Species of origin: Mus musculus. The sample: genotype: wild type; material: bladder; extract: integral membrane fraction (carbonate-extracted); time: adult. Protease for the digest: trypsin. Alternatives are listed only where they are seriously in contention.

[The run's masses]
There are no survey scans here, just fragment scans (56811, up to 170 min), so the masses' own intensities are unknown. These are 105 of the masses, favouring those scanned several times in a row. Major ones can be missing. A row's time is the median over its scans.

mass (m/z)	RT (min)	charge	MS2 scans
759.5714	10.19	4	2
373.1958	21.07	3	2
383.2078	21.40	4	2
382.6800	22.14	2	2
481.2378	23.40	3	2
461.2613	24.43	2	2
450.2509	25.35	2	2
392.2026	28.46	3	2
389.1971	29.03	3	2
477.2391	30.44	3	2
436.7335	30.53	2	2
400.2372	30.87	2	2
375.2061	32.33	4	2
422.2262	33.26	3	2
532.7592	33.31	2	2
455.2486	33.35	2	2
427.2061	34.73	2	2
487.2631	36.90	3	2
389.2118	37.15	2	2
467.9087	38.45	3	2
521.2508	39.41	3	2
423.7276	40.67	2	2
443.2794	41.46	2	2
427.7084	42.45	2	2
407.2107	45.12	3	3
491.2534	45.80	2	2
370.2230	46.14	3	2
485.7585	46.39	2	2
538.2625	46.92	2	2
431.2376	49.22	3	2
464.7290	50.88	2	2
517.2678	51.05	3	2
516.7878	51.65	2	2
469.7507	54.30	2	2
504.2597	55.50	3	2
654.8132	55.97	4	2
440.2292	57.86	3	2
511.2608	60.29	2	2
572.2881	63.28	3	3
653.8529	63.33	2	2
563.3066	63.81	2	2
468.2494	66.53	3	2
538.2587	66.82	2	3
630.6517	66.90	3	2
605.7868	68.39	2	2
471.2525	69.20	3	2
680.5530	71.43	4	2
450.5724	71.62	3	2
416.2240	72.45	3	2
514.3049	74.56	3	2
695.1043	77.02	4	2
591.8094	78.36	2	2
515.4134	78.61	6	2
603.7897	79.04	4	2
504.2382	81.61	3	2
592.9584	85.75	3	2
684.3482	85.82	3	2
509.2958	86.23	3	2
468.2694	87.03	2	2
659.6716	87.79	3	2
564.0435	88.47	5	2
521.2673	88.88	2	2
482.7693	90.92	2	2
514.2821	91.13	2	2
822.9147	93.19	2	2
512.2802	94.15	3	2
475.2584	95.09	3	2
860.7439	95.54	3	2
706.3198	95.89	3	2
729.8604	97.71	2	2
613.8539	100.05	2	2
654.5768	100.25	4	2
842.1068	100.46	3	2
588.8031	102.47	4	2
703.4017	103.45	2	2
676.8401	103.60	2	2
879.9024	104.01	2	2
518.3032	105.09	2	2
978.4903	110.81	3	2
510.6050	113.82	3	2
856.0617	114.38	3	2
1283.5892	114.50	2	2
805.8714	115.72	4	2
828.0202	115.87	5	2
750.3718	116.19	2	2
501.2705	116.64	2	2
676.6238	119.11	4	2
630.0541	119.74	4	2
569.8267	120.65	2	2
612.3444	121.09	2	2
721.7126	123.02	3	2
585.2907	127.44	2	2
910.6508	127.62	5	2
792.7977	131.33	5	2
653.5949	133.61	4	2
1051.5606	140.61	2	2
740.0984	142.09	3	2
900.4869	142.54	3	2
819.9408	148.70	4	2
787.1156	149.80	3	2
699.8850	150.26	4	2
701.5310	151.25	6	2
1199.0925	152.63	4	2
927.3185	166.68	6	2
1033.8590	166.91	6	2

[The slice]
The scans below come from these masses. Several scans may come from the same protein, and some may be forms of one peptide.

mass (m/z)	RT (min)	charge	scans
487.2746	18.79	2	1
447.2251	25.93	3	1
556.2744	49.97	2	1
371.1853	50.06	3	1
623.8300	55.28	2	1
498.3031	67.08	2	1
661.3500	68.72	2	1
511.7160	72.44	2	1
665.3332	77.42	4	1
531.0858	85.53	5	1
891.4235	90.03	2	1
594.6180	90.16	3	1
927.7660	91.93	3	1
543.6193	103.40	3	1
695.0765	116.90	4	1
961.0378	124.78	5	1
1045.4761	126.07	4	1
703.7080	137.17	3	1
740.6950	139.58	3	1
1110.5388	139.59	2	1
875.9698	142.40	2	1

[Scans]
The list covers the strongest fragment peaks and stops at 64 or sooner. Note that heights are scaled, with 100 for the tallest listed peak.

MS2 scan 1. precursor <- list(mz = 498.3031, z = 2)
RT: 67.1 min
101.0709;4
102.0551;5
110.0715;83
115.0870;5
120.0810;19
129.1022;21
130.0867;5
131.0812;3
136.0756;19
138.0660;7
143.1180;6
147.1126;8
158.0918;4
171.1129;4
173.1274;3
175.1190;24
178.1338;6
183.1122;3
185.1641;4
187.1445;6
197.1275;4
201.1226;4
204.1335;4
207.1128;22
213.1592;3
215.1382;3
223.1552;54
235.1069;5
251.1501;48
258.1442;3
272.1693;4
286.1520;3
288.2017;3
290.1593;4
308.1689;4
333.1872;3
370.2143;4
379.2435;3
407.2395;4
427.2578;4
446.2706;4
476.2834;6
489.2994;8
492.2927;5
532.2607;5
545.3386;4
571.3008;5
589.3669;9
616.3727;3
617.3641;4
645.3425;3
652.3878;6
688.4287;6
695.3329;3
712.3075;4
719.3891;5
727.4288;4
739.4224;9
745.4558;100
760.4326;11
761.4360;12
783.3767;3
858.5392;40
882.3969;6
Peptide: HLGVLSTLR, probability 0.99
From: Solute carrier family 25 member 16 (Slc25a16, Q8C0K5)
Annotated peaks: y1 175.1190, y2 288.2017, y4 476.2834, y5 589.3669, y6 688.4287, y7 745.4558, y8 858.5392, b2 251.1501, b3 308.1689, b4 407.2395, y1-NH3 158.0918, b3-H2O 290.1593, a2 223.1552, a4 379.2435, parent-H2O²⁺ 489.2994, internal LG-CO 143.1180, internal LG 171.1129, internal LS-CO 173.1274, internal LS-H2O 183.1122, internal VL-CO 185.1641, internal TL-CO 187.1445, internal TL-H2O 197.1275, internal LS 201.1226, internal VL 213.1592, internal TL 215.1382, immonium H 110.0715

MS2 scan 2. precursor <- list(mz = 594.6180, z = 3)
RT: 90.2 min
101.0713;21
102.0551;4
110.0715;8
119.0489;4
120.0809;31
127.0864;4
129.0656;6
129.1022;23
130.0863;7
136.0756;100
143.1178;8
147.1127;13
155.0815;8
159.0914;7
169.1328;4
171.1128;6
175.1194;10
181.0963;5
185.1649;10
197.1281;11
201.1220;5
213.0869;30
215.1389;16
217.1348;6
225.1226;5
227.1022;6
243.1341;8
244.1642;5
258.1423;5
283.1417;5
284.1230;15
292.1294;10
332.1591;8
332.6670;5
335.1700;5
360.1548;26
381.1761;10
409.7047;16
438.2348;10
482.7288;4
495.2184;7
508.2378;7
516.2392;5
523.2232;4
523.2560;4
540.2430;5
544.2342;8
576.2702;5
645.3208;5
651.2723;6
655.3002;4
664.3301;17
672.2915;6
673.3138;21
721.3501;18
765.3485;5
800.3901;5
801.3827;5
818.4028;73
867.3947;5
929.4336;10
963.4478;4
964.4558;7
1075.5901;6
Peptide: ELAPDFYQPGPEYQK, probability 0.99
From: Junctophilin-2 (Jph2, Q9ET78)
Annotated peaks: y1 147.1127, y3 438.2348, y5 664.3301, y5²⁺ 332.6670, y6 721.3501, y7 818.4028, y7²⁺ 409.7047, b2 243.1341, b6 673.3138, y1-H2O 129.1022, y1-NH3 130.0863, y2-NH3 258.1423, y7-H2O 800.3901, y7-NH3 801.3827, y8-NH3 929.4336, b2-H2O 225.1226, b5-H2O 508.2378, a1 102.0551, a2 215.1389, a6 645.3208, internal PG-CO 127.0864, internal PG 155.0815, internal PD 213.0869, internal PE 227.1022, internal QPG 283.1417, internal APD 284.1230, internal YQ 292.1294, internal PDF 360.1548, internal PGPE 381.1761, internal PDFYQ 651.2723, immonium Q 101.0713, immonium F 120.0809, immonium Y 136.0756

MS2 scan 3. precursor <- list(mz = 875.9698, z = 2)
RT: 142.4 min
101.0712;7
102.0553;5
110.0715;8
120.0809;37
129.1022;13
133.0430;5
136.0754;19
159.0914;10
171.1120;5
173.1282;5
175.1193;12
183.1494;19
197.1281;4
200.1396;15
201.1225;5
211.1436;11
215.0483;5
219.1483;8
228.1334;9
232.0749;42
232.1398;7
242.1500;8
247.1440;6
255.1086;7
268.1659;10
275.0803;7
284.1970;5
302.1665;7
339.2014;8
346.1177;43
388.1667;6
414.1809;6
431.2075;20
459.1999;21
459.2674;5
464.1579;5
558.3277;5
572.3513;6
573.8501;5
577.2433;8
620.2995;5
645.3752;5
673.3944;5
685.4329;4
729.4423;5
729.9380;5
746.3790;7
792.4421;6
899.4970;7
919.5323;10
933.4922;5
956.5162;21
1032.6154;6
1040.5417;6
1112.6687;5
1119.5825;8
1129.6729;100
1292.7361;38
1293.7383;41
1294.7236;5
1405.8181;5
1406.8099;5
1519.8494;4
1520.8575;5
Peptide: AC(+57.02)NIYPLSFLLNLGR, probability 0.99
From: Sodium/hydrogen exchanger 9 (Slc9a9, Q8BZ00)
Annotated peaks: y1 175.1193, y2 232.1398, y4 459.2674, y5 572.3513, y6 685.4329, y8 919.5323, y9 1032.6154, y10 1129.6729, y11 1292.7361, y12 1405.8181, y13 1519.8494, b2 232.0749, b3 346.1177, b4 459.1999, a4 431.2075, internal LG 171.1120, internal LS-CO 173.1282, internal PL-CO 183.1494, internal NI-CO 200.1396, internal LS 201.1225, internal PL 211.1436, internal NI 228.1334, internal C(+57.02)N 275.0803, internal C(+57.02)NI 388.1667, internal PLSFL 558.3277, immonium F 120.0809, immonium C(cam) 133.0430, immonium Y 136.0754, y11 M+1 1293.7383, y12 M+1 1406.8099, y13 M+1 1520.8575

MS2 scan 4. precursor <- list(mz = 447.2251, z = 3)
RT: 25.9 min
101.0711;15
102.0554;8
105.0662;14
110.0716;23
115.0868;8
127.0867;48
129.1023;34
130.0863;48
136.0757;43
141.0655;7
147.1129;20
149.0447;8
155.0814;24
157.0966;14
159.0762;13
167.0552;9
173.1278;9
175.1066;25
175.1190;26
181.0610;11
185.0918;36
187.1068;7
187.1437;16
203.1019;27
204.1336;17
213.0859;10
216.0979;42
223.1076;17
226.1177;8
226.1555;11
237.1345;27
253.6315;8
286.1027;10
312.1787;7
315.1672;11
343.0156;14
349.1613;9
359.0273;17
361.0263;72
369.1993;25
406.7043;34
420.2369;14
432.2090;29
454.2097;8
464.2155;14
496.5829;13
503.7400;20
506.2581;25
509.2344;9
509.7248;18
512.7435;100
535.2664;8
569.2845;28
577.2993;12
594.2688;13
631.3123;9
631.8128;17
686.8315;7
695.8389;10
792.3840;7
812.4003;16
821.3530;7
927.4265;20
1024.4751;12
Peptide: TTLPDGHREEGK, probability 0.99
From: Junctophilin-2 (Jph2, Q9ET78)
Annotated peaks: y1 147.1129, y2 204.1336, y7 812.4003, y7²⁺ 406.7043, y8 927.4265, y8²⁺ 464.2155, y9 1024.4751, y9²⁺ 512.7435, y10²⁺ 569.2845, b2 203.1019, y1-H2O 129.1023, y1-NH3 130.0863, y2-NH3 187.1068, y3-H2O 315.1672, y9-H2O²⁺ 503.7400, b2-H2O 185.0918, a2 175.1066, immonium E 102.0554, immonium H 110.0716

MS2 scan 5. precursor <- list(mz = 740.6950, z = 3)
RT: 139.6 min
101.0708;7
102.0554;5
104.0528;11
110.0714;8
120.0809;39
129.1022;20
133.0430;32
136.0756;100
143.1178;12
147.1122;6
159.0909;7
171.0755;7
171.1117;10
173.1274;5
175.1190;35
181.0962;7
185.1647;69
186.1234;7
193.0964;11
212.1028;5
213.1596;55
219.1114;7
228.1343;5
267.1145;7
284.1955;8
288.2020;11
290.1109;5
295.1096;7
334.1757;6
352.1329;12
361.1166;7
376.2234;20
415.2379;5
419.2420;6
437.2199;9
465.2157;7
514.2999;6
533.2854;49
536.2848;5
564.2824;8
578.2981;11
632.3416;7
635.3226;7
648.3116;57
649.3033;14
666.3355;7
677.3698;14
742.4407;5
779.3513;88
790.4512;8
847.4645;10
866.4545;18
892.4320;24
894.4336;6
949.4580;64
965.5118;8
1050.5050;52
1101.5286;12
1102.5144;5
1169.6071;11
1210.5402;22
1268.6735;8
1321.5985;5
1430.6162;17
Peptide: LVYMGLLGYC(+57.02)TGLMDNMLR, probability 0.99
From: NADH dehydrogenase [ubiquinone] 1 subunit C2 (Ndufc2, Q9CQ54)
Annotated peaks: y1 175.1190, y2 288.2020, y3 419.2420, y4 533.2854, y5 648.3116, y6 779.3513, y7 892.4320, y8 949.4580, y9 1050.5050, y10 1210.5402, y12 1430.6162, b2 213.1596, b3 376.2234, b5 564.2824, b6 677.3698, b7 790.4512, b8 847.4645, a2 185.1647, a5 536.2848, internal GL-CO 143.1178, internal GL 171.1117, internal YM-CO 267.1145, internal GLL 284.1955, internal YM 295.1096, internal LGY 334.1757, internal YMG 352.1329, internal MDN 361.1166, internal MGLL 415.2379, internal YMGL 465.2157, immonium M 104.0528, immonium C(cam) 133.0430, immonium Y 136.0756

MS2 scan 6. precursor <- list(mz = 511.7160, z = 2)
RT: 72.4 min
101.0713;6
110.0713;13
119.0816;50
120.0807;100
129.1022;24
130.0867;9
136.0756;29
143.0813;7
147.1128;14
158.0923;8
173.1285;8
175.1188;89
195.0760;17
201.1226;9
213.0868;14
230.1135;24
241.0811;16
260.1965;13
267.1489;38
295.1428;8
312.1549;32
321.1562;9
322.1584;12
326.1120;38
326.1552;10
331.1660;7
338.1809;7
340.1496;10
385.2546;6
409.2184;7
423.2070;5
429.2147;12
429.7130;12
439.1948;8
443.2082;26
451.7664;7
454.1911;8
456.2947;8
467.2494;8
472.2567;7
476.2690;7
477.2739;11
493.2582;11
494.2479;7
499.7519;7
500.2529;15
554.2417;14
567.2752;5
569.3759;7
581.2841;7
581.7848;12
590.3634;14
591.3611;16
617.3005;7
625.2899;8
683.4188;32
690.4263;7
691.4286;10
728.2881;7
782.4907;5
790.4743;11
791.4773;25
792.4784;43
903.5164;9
Peptide: FFSSDIC(+47.98)R, probability 0.90
From: Platelet glycoprotein 4 (Cd36, Q08857)
Annotated peaks: y1 175.1188, y2 326.1120, y3 439.1948, y6 728.2881, b2 295.1428, y1-NH3 158.0923, a2 267.1489, immonium F 120.0807

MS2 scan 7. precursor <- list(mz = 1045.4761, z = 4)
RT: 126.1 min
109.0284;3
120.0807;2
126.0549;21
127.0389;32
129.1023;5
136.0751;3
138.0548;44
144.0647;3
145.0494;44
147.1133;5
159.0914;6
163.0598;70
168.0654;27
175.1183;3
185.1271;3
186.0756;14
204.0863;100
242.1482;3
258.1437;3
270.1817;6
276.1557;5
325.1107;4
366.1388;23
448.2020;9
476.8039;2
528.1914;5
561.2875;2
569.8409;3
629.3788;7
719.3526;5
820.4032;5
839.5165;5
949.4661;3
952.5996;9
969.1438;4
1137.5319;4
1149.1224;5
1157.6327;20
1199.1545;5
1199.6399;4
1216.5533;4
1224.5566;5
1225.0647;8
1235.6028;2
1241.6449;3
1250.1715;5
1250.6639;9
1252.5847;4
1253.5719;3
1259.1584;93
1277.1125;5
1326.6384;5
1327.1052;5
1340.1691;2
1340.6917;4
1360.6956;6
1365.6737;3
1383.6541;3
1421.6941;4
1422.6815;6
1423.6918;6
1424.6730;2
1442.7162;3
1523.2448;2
Peptide: RPYIVPILWLN(+1864.63)ETGTIGDEK, probability 0.90
From: Platelet glycoprotein 4 (Cd36, Q08857)
Annotated peaks: y1 147.1133, y2 276.1557, y4 448.2020, y5 561.2875, y7 719.3526, y8 820.4032, b5 629.3788, b7 839.5165, b8 952.5996, b8²⁺ 476.8039, b9²⁺ 569.8409, y1-H2O 129.1023, y2-H2O 258.1437, oxonium HexNAc fragment 138.0548, oxonium HexNAc fragment 144.0647, oxonium HexNAc-2H2O 168.0654, oxonium HexNAc-H2O 186.0756, oxonium HexNAc 204.0863, oxonium HexHexNAc 366.1388, oxonium Hex2HexNAc 528.1914, Y0²⁺ 1157.6327, Y1²⁺ 1259.1584, Y2²⁺ 1360.6956, immonium Y 136.0751, immonium W 159.0914

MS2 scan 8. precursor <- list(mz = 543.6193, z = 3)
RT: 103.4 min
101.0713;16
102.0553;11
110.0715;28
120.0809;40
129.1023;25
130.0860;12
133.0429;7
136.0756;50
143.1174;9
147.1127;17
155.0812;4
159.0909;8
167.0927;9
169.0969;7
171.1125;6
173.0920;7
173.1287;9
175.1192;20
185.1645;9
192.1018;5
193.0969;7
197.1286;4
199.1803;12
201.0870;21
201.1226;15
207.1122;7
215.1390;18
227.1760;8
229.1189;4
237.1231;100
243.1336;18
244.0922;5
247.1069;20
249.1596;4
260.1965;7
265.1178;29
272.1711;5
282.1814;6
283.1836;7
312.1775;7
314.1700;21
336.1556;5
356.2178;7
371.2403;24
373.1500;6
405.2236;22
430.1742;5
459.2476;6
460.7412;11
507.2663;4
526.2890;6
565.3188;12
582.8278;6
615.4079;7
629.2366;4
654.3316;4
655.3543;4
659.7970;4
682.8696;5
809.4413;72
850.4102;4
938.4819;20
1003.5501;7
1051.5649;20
Peptide: TYAEILEPFH(+57.02)PVR, probability 0.90
From: NADH dehydrogenase [ubiquinone] 1 subunit C2 (Ndufc2, Q9CQ54)
Annotated peaks: y1 175.1192, y3 371.2403, y4 565.3188, y6 809.4413, y6²⁺ 405.2236, y7 938.4819, y8 1051.5649, y8²⁺ 526.2890, y9²⁺ 582.8278, y11²⁺ 682.8696, b2 265.1178, b3 336.1556, y7-H2O²⁺ 460.7412, b2-H2O 247.1069, a2 237.1231, internal AE-CO 173.0920, internal PV 197.1286, internal IL-CO 199.1803, internal AE 201.0870, internal EI-CO 215.1390, internal IL 227.1760, internal EI 243.1336, internal AEI 314.1700, internal EIL 356.2178, immonium E 102.0553, immonium H 110.0715, immonium F 120.0809, immonium Y 136.0756

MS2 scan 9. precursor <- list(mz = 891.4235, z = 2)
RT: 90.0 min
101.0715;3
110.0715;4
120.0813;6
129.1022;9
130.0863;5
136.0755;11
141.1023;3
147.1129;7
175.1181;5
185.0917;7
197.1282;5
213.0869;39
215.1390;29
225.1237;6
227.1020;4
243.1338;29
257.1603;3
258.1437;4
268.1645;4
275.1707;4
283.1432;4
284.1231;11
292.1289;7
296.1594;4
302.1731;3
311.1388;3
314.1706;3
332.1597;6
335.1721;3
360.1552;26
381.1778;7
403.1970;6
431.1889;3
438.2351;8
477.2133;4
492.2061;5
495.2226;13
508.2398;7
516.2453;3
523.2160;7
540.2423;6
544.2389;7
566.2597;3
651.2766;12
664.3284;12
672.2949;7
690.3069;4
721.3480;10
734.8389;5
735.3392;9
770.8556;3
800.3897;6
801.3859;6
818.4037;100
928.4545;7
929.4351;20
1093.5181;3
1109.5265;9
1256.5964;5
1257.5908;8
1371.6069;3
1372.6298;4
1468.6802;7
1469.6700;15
The same neutral mass as scan 2, in a different charge state and at about the same time. Recurring here: scan 2's b2, y1, y3, y5, y6 and y7.
Peptide: ELAPDFYQPGPEYQK, probability 0.99
From: Junctophilin-2 (Jph2, Q9ET78)
Annotated peaks: y1 147.1129, y2 275.1707, y3 438.2351, y5 664.3284, y6 721.3480, y7 818.4037, y9 1109.5265, y10 1256.5964, y11 1371.6069, y12 1468.6802, y12²⁺ 734.8389, b2 243.1338, b3 314.1706, y1-H2O 129.1022, y1-NH3 130.0863, y2-H2O 257.1603, y2-NH3 258.1437, y7-H2O 800.3897, y7-NH3 801.3859, y8-H2O 928.4545, y8-NH3 929.4351, b2-H2O 225.1237, b3-H2O 296.1594, b5-H2O 508.2398, a2 215.1390, internal PD-CO 185.0917, internal PD 213.0869, internal PE 227.1020, internal FY-CO 283.1432, internal APD 284.1231, internal YQ 292.1289, internal FY 311.1388, internal PDF 360.1552, internal PGPE 381.1778, internal APDF 431.1889, internal PDFY 523.2160, internal PGPEY 544.2389, internal PDFYQ 651.2766, internal PGPEYQ 672.2949, immonium Q 101.0715, immonium F 120.0813, immonium Y 136.0755, y10 M+1 1257.5908

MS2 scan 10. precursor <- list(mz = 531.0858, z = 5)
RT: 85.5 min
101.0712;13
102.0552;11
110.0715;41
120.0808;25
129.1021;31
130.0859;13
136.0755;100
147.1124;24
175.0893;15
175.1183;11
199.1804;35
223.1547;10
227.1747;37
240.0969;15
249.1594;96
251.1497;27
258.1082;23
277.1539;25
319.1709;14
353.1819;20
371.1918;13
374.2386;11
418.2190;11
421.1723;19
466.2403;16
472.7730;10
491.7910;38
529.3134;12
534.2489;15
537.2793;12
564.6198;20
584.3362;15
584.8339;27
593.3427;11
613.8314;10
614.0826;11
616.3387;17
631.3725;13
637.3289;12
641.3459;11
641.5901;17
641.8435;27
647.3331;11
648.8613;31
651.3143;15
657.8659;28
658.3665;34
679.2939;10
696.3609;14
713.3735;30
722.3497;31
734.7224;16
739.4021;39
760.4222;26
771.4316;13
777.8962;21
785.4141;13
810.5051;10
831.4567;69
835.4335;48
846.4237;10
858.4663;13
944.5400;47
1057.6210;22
Peptide: AQLHVQGLLHESGPSDDRIVVPQR, probability 0.90
From: Protein spinster homolog 1 (Spns1, Q8R0G7)
Annotated peaks: y1 175.1183, y8²⁺ 491.7910, y11²⁺ 641.3459, y13²⁺ 713.3735, y15²⁺ 846.4237, y15³⁺ 564.6198, y20³⁺ 734.7224, b11²⁺ 613.8314, b15²⁺ 777.8962, immonium Q 101.0712, immonium E 102.0552, immonium H 110.0715

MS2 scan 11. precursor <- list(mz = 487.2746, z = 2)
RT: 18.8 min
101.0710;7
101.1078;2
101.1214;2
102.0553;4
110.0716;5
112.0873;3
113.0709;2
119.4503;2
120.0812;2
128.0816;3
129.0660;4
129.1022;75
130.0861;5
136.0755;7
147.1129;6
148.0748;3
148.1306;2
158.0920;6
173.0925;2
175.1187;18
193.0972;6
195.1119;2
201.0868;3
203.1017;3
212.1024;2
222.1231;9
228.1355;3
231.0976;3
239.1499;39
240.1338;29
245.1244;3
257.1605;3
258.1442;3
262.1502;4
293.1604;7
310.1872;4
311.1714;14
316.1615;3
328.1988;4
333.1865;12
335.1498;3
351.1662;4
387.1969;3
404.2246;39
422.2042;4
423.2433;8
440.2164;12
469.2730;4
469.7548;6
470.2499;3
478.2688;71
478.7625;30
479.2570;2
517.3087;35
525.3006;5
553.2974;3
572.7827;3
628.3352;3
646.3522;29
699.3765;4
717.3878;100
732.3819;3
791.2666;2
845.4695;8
Peptide: QKAEIAASR, probability 0.99
From: Junctophilin-2 (Jph2, Q9ET78) (or a close relative)
Annotated peaks: y1 175.1187, y2 262.1502, y3 333.1865, y4 404.2246, y5 517.3087, y6 646.3522, y7 717.3878, y8²⁺ 423.2433, b2 257.1605, b3 328.1988, y1-NH3 158.0920, y2-NH3 245.1244, y3-NH3 316.1615, y4-NH3 387.1969, y6-H2O 628.3352, y7-H2O 699.3765, b2-H2O 239.1499, b2-NH3 240.1338, b3-H2O 310.1872, b3-NH3 311.1714, b4-NH3 440.2164, b5-NH3 553.2974, a1 101.0710, parent-H2O²⁺ 478.2688, parent-NH3²⁺ 478.7625, internal AE-CO 173.0925, internal AE 201.0868, immonium K 101.1078, immonium E 102.0553, immonium R-NH3 112.0873

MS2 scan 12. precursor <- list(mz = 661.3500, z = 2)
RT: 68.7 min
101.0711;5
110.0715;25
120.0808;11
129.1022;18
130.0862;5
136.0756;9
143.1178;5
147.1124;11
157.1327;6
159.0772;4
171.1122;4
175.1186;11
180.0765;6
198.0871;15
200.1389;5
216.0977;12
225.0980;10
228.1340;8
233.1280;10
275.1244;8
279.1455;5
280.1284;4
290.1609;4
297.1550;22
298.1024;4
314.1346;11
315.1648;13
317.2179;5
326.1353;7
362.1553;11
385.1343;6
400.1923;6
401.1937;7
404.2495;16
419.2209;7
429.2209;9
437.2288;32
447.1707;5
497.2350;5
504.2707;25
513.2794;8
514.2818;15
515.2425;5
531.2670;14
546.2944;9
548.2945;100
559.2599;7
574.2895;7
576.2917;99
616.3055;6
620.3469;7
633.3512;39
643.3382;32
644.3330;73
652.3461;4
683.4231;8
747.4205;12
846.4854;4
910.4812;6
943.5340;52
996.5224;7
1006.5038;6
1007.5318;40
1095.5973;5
Peptide: QSVPYGM(+15.99)AVVVR, probability 0.55 / QSVPYGMATVIR, probability 0.35
From: Junctophilin-2 (Jph2, Q9ET78), if the peptide is right
Annotated peaks, taking the likeliest candidate: y1 175.1186, y7 747.4205, y8 910.4812, y9 1007.5318, y9²⁺ 504.2707, b2 216.0977, b3 315.1648, y7-CH4SO 683.4231, y8-CH4SO 846.4854, y9-CH4SO 943.5340, b2-H2O 198.0871, b3-H2O 297.1550, a1 101.0711, parent-H2O²⁺ 652.3461, immonium Y 136.0756

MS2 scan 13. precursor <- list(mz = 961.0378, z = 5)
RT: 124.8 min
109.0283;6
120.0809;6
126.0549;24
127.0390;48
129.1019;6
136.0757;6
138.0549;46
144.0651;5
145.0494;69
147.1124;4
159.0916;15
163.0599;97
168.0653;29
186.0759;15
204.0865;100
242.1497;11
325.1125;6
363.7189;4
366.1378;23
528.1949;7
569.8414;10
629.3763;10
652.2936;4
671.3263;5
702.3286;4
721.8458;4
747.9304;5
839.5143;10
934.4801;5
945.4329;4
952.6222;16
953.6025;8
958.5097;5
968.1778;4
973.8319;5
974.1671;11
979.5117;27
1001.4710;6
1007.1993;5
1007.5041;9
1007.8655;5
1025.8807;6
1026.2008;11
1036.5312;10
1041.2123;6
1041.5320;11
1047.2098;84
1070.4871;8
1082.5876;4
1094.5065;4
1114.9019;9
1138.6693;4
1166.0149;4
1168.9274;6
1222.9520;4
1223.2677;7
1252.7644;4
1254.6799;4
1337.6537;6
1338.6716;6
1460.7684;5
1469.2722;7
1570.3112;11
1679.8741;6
Peptide: RPYIVPILWLN(+1864.63)ETGTIGDEKAEM(+15.99)FK, probability 0.90
From: Platelet glycoprotein 4 (Cd36, Q08857)
Annotated peaks: y1 147.1124, y9 1070.4871, y12²⁺ 671.3263, y13²⁺ 721.8458, b5 629.3763, b6²⁺ 363.7189, b7 839.5143, b9 1138.6693, b9²⁺ 569.8414, b12²⁺ 747.9304, y1-H2O 129.1019, oxonium HexNAc fragment 138.0549, oxonium HexNAc fragment 144.0651, oxonium HexNAc-2H2O 168.0653, oxonium HexNAc-H2O 186.0759, oxonium HexNAc 204.0865, oxonium HexHexNAc 366.1378, oxonium Hex2HexNAc 528.1949, Y0³⁺ 979.5117, Y1³⁺ 1047.2098, Y2³⁺ 1114.9019, Y3³⁺ 1168.9274, Y4³⁺ 1222.9520, Y1²⁺ 1570.3112, immonium F 120.0809, immonium Y 136.0757, immonium W 159.0916

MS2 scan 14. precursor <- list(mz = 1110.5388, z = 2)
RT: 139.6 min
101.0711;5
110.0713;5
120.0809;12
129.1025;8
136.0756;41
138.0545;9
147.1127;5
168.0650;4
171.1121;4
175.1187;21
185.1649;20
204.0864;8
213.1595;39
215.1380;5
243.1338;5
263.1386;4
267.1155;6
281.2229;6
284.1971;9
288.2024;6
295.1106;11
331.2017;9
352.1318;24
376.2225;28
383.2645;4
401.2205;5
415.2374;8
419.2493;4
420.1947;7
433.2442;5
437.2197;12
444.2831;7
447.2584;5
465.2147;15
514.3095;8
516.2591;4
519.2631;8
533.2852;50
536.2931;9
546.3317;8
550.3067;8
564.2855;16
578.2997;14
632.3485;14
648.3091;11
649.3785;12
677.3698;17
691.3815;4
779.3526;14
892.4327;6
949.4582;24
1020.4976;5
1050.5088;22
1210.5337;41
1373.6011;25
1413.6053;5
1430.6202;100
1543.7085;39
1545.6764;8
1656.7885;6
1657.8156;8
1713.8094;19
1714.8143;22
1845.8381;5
Same neutral mass as scan 5, at another charge and at about the same time. Recurring here: that scan's y4, y5, y6, y7, y8, y9, y10 and y12.
Peptide: LVYMGLLGYC(+57.02)TGLMDNMLR, probability 0.99
From: NADH dehydrogenase [ubiquinone] 1 subunit C2 (Ndufc2, Q9CQ54)
Annotated peaks: y1 175.1187, y2 288.2024, y4 533.2852, y5 648.3091, y6 779.3526, y7 892.4327, y8 949.4582, y9 1050.5088, y10 1210.5337, y11 1373.6011, y12 1430.6202, y13 1543.7085, y14 1656.7885, y15 1713.8094, b2 213.1595, b3 376.2225, b5 564.2855, b6 677.3698, y4-NH3 516.2591, y12-NH3 1413.6053, a2 185.1649, a5 536.2931, internal GL 171.1121, internal VY 263.1386, internal YM-CO 267.1155, internal GLL 284.1971, internal YM 295.1106, internal YMG 352.1318, internal MGLL 415.2374, internal LLGY 447.2584, internal YMGL 465.2147, immonium Y 136.0756, y15 M+1 1714.8143

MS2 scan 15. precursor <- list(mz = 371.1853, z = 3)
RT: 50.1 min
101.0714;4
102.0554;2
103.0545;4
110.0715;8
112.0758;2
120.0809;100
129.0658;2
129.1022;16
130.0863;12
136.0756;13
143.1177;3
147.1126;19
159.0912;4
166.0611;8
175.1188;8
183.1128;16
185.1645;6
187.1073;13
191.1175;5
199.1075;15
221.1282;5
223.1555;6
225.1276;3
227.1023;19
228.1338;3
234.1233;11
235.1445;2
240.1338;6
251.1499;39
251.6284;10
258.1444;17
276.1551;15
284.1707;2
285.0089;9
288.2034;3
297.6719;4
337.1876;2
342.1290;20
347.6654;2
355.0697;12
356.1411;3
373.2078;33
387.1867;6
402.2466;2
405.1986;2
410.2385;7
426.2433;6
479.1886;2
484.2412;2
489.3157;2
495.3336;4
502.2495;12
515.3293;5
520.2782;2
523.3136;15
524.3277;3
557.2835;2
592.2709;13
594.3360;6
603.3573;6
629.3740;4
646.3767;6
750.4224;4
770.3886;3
Peptide: LHPEDFPEK, probability 0.99
From: NADH dehydrogenase [ubiquinone] 1 subunit C2 (Ndufc2, Q9CQ54)
Annotated peaks: y1 147.1126, y2 276.1551, y3 373.2078, y3²⁺ 187.1073, y4 520.2782, b2 251.1499, b5 592.2709, y1-H2O 129.1022, y1-NH3 130.0863, y2-H2O 258.1444, a2 223.1555, internal PE-CO 199.1075, internal PE 227.1023, internal PED 342.1290, internal HPED 479.1886, immonium E 102.0554, immonium H 110.0715, immonium F 120.0809

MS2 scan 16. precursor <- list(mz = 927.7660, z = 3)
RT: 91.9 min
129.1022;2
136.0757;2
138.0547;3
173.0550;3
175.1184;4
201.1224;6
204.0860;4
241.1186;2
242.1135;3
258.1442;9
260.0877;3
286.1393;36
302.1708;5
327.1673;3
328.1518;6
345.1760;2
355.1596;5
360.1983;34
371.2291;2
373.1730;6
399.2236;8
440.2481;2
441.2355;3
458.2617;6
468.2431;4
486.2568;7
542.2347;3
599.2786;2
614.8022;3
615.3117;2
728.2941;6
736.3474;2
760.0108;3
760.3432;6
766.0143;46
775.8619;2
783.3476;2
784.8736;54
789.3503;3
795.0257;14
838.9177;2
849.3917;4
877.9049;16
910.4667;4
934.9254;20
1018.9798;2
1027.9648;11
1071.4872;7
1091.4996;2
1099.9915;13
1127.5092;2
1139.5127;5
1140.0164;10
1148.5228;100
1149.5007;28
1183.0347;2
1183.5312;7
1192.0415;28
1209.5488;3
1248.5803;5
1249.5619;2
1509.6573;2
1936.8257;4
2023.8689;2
Peptide: DGLLSPGSWNGEPGGEGSRPATPSDGAGR, probability 0.99
From: Junctophilin-2 (Jph2, Q9ET78)
Annotated peaks: y1 175.1184, y4 360.1983, y13²⁺ 614.8022, y16²⁺ 736.3474, y17²⁺ 784.8736, y18²⁺ 849.3917, y19²⁺ 877.9049, y20²⁺ 934.9254, y21²⁺ 1027.9648, y22²⁺ 1071.4872, y23²⁺ 1099.9915, y24²⁺ 1148.5228, y25²⁺ 1192.0415, y26²⁺ 1248.5803, b2 173.0550, b3 286.1393, b4 399.2236, b5 486.2568, y17-H2O²⁺ 775.8619, y24-H2O²⁺ 1139.5127, y24-NH3²⁺ 1140.0164, y25-H2O²⁺ 1183.0347, y25-NH3²⁺ 1183.5312, b5-H2O 468.2431, a3 258.1442, a4 371.2291, a5 458.2617, internal LS 201.1224, internal SPG 242.1135, internal SDG 260.0877, internal PGSWN 542.2347

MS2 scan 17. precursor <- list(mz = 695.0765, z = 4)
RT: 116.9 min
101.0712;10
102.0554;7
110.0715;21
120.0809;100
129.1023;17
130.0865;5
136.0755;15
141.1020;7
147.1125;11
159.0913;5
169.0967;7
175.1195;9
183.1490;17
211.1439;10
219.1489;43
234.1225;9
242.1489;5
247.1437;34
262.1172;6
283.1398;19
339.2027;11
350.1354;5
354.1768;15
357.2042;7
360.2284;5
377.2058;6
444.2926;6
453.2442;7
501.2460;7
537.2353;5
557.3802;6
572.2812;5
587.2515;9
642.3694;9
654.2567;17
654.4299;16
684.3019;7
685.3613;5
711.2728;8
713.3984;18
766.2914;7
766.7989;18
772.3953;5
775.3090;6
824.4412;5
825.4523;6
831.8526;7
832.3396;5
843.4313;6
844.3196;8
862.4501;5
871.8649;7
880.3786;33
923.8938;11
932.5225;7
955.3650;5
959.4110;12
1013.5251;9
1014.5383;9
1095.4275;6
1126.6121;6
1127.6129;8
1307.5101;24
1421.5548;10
Peptide: FVLPANAFASPLQNPDNHC(+57.02)FC(+57.02)TEK, probability 0.99
From: Platelet glycoprotein 4 (Cd36, Q08857)
Annotated peaks: y1 147.1125, y3 377.2058, y4 537.2353, y5 684.3019, y6 844.3196, y8 1095.4275, y10 1307.5101, y10²⁺ 654.2567, y11 1421.5548, y11²⁺ 711.2728, y12²⁺ 775.3090, y13²⁺ 831.8526, y14²⁺ 880.3786, y14³⁺ 587.2515, y15²⁺ 923.8938, y16²⁺ 959.4110, b2 247.1437, b3 360.2284, b7 713.3984, y1-H2O 129.1023, y1-NH3 130.0865, y12-NH3²⁺ 766.7989, y14-NH3²⁺ 871.8649, b8-NH3 843.4313, a2 219.1489, internal PA-CO 141.1020, internal PA 169.0967, internal LP-CO 183.1490, internal LP 211.1439, internal LQ 242.1489, internal PAN 283.1398, internal PLQ 339.2027, internal PANA 354.1768, internal PLQN 453.2442, internal PANAF 501.2460, internal PANAFA 572.2812, immonium Q 101.0712, immonium E 102.0554, immonium H 110.0715, immonium F 120.0809

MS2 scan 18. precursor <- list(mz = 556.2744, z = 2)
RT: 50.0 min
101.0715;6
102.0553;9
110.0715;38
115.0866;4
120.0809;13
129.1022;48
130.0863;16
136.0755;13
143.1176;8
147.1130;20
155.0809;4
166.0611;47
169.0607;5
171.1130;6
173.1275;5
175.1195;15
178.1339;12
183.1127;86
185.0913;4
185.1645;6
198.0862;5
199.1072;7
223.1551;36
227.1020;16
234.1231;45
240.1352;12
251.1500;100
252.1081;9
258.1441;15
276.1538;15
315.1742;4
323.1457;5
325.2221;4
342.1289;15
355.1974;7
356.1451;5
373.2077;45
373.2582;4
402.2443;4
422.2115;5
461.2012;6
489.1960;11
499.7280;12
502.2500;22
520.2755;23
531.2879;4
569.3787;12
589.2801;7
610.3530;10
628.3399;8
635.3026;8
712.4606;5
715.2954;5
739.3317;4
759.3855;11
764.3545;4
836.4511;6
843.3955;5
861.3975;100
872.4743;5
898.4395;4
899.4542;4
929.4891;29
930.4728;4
Same neutral mass as scan 15, at another charge and at about the same time. Recurring here: that scan's b2, y1, y2, y3 and y4.
Peptide: LHPEDFPEK, probability 0.99
From: NADH dehydrogenase [ubiquinone] 1 subunit C2 (Ndufc2, Q9CQ54)
Annotated peaks: y1 147.1130, y2 276.1538, y3 373.2077, y4 520.2755, y5 635.3026, y7 861.3975, y8²⁺ 499.7280, b2 251.1500, b6 739.3317, y1-H2O 129.1022, y1-NH3 130.0863, y2-H2O 258.1441, y3-H2O 355.1974, y7-H2O 843.3955, a2 223.1551, internal PE-CO 199.1072, internal PE 227.1020, internal PED 342.1289, internal PEDF 489.1960, internal PEDFPE 715.2954, immonium E 102.0553, immonium H 110.0715, immonium F 120.0809

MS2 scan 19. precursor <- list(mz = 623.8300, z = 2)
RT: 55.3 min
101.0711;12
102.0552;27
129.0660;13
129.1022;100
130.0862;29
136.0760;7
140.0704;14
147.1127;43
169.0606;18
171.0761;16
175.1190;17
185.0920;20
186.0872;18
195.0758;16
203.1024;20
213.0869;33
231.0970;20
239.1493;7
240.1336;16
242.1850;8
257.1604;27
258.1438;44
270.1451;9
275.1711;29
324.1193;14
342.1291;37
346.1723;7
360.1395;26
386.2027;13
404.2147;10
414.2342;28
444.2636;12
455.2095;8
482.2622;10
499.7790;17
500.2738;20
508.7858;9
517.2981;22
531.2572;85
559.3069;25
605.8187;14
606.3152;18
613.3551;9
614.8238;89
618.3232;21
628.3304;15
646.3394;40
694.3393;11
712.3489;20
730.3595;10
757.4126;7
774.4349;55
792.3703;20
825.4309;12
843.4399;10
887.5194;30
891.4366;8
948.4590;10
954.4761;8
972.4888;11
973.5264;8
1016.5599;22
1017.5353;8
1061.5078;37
Peptide: TEELEIKEQK, probability 0.50 / TEELEIEKQK, probability 0.25
Annotated peaks, taking the likeliest candidate: y1 147.1127, y2 275.1711, y3 404.2147, y6 774.4349, y7 887.5194, y7²⁺ 444.2636, y8 1016.5599, y8²⁺ 508.7858, b2 231.0970, b3 360.1395, b7 843.4399, b8 972.4888, y1-H2O 129.1022, y1-NH3 130.0862, y2-H2O 257.1604, y2-NH3 258.1438, y3-H2O 386.2027, y6-NH3 757.4126, y8-H2O²⁺ 499.7790, y8-NH3²⁺ 500.2738, b2-H2O 213.0869, b3-H2O 342.1291, b4-H2O 455.2095, b7-H2O 825.4309, b8-H2O 954.4761, a2 203.1024, parent-H2O²⁺ 614.8238, internal IK 242.1850, immonium Q 101.0711, immonium E 102.0552

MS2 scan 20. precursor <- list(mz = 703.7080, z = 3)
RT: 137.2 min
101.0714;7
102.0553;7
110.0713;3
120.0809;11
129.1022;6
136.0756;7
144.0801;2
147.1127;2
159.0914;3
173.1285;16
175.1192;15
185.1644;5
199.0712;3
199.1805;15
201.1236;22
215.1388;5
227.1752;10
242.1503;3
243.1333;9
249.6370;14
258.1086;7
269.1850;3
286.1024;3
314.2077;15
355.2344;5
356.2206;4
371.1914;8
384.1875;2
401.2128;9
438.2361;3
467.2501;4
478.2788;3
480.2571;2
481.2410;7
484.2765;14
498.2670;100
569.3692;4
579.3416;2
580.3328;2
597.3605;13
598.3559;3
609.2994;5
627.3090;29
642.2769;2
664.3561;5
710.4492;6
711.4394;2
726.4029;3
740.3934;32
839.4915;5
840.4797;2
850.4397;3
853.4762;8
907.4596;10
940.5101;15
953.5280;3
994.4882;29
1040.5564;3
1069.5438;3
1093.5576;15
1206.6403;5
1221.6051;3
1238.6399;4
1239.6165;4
Peptide: LLQEILENSESLLEPPER, probability 0.99
From: Junctophilin-2 (Jph2, Q9ET78)
Annotated peaks: y1 175.1192, y3 401.2128, y4 498.2670, y4²⁺ 249.6370, y5 627.3090, y6 740.3934, y7 853.4762, y8 940.5101, y9 1069.5438, b2 227.1752, b3 355.2344, b4 484.2765, b5 597.3605, b6 710.4492, b7 839.4915, b8 953.5280, b9 1040.5564, y3-NH3 384.1875, y4-H2O 480.2571, y4-NH3 481.2410, y5-H2O 609.2994, b4-NH3 467.2501, b5-NH3 580.3328, b11-NH3 1239.6165, a2 199.1805, a5 569.3692, internal EI-CO 215.1388, internal LQ 242.1503, internal EI 243.1333, internal QE 258.1086, internal EIL 356.2206, internal LQE 371.1914, immonium Q 101.0714, immonium E 102.0553
Apparently also in the isolation window: SLLVSGWWGFVR, 2+, precursor 703.88. Ions: b2 201.1236, b3 314.2077, y4 478.2788, y5 664.3561, y6 850.4397, y7 907.4596, y8 994.4882, y9 1093.5576, y10 1206.6403

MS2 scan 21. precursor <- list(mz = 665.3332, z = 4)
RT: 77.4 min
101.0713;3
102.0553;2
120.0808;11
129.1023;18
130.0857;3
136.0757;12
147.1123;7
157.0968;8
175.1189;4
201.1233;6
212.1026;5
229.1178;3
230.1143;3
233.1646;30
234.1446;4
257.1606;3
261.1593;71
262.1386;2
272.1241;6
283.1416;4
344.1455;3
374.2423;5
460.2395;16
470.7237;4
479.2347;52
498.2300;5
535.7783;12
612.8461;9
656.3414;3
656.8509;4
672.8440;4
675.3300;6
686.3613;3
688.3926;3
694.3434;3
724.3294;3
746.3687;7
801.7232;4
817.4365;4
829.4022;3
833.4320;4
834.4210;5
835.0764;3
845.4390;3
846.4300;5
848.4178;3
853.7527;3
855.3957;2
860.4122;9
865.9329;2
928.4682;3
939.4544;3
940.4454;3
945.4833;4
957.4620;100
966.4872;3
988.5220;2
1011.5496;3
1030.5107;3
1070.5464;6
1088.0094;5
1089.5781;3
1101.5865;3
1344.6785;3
Peptide: VGVDLDESLKEEPSSQQEANKLDK, probability 0.99
From: Sodium/hydrogen exchanger 9 (Slc9a9, Q8BZ00)
Annotated peaks: y1 147.1123, y2 262.1386, y6 688.3926, y7 817.4365, y8 945.4833, y12 1344.6785, y12²⁺ 672.8440, y15²⁺ 865.9329, y18²⁺ 1030.5107, y19²⁺ 1088.0094, y21³⁺ 801.7232, y23³⁺ 853.7527, b2 157.0968, b9 928.4682, y1-NH3 130.0857, y17-NH3²⁺ 957.4620, b16-H2O²⁺ 848.4178, a2 129.1023, internal GVD 272.1241, internal DLD 344.1455, immonium Q 101.0713, immonium E 102.0553

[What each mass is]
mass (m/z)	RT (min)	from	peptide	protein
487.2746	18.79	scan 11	QKAEIAASR	Jph2 (or a close relative)
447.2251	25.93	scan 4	TTLPDGHREEGK	Jph2
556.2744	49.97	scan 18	LHPEDFPEK	Ndufc2
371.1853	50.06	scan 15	LHPEDFPEK	Ndufc2
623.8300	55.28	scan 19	TEELEIKEQK (only a guess)	-
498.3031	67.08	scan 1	HLGVLSTLR	Slc25a16
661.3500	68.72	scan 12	QSVPYGM(+15.99)AVVVR (uncertain)	Jph2, if the peptide is right
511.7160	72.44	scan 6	FFSSDIC(+47.98)R	Cd36
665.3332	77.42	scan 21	VGVDLDESLKEEPSSQQEANKLDK	Slc9a9
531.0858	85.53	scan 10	AQLHVQGLLHESGPSDDRIVVPQR	Spns1
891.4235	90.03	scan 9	ELAPDFYQPGPEYQK	Jph2
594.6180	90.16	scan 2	ELAPDFYQPGPEYQK	Jph2
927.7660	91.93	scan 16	DGLLSPGSWNGEPGGEGSRPATPSDGAGR	Jph2
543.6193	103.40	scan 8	TYAEILEPFH(+57.02)PVR	Ndufc2
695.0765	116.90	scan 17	FVLPANAFASPLQNPDNHC(+57.02)FC(+57.02)TEK	Cd36
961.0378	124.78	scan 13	RPYIVPILWLN(+1864.63)ETGTIGDEKAEM(+15.99)FK	Cd36
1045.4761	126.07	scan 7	RPYIVPILWLN(+1864.63)ETGTIGDEK	Cd36
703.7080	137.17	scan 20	LLQEILENSESLLEPPER	Jph2
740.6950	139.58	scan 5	LVYMGLLGYC(+57.02)TGLMDNMLR	Ndufc2
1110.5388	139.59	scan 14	LVYMGLLGYC(+57.02)TGLMDNMLR	Ndufc2
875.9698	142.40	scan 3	AC(+57.02)NIYPLSFLLNLGR	Slc9a9

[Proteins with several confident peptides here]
- Scans 2, 4, 9, 11, 16 and 20: 5 peptides of Junctophilin-2 (Jph2, Q9ET78). These scans cover residues 323-334, 376-384, 415-429, 432-449 and 497-525 of its 696 residues. 1 of the peptides could also come from a close relative. Scan 12 may belong here too.
- Scans 3 and 21: 2 peptides of Sodium/hydrogen exchanger 9 (Slc9a9, Q8BZ00). These scans cover residues 409-423 and 491-514 of its 644 residues.
- Scans 5, 8, 14, 15 and 18: 3 peptides of NADH dehydrogenase [ubiquinone] 1 subunit C2 (Ndufc2, Q9CQ54). These scans cover residues 31-49, 96-104 and 108-120 of its 120 residues.
- Scans 6, 7, 13 and 17: 4 peptides of Platelet glycoprotein 4 (Cd36, Q08857). These scans cover residues 266-273, 293-316 and 407-431 of its 472 residues.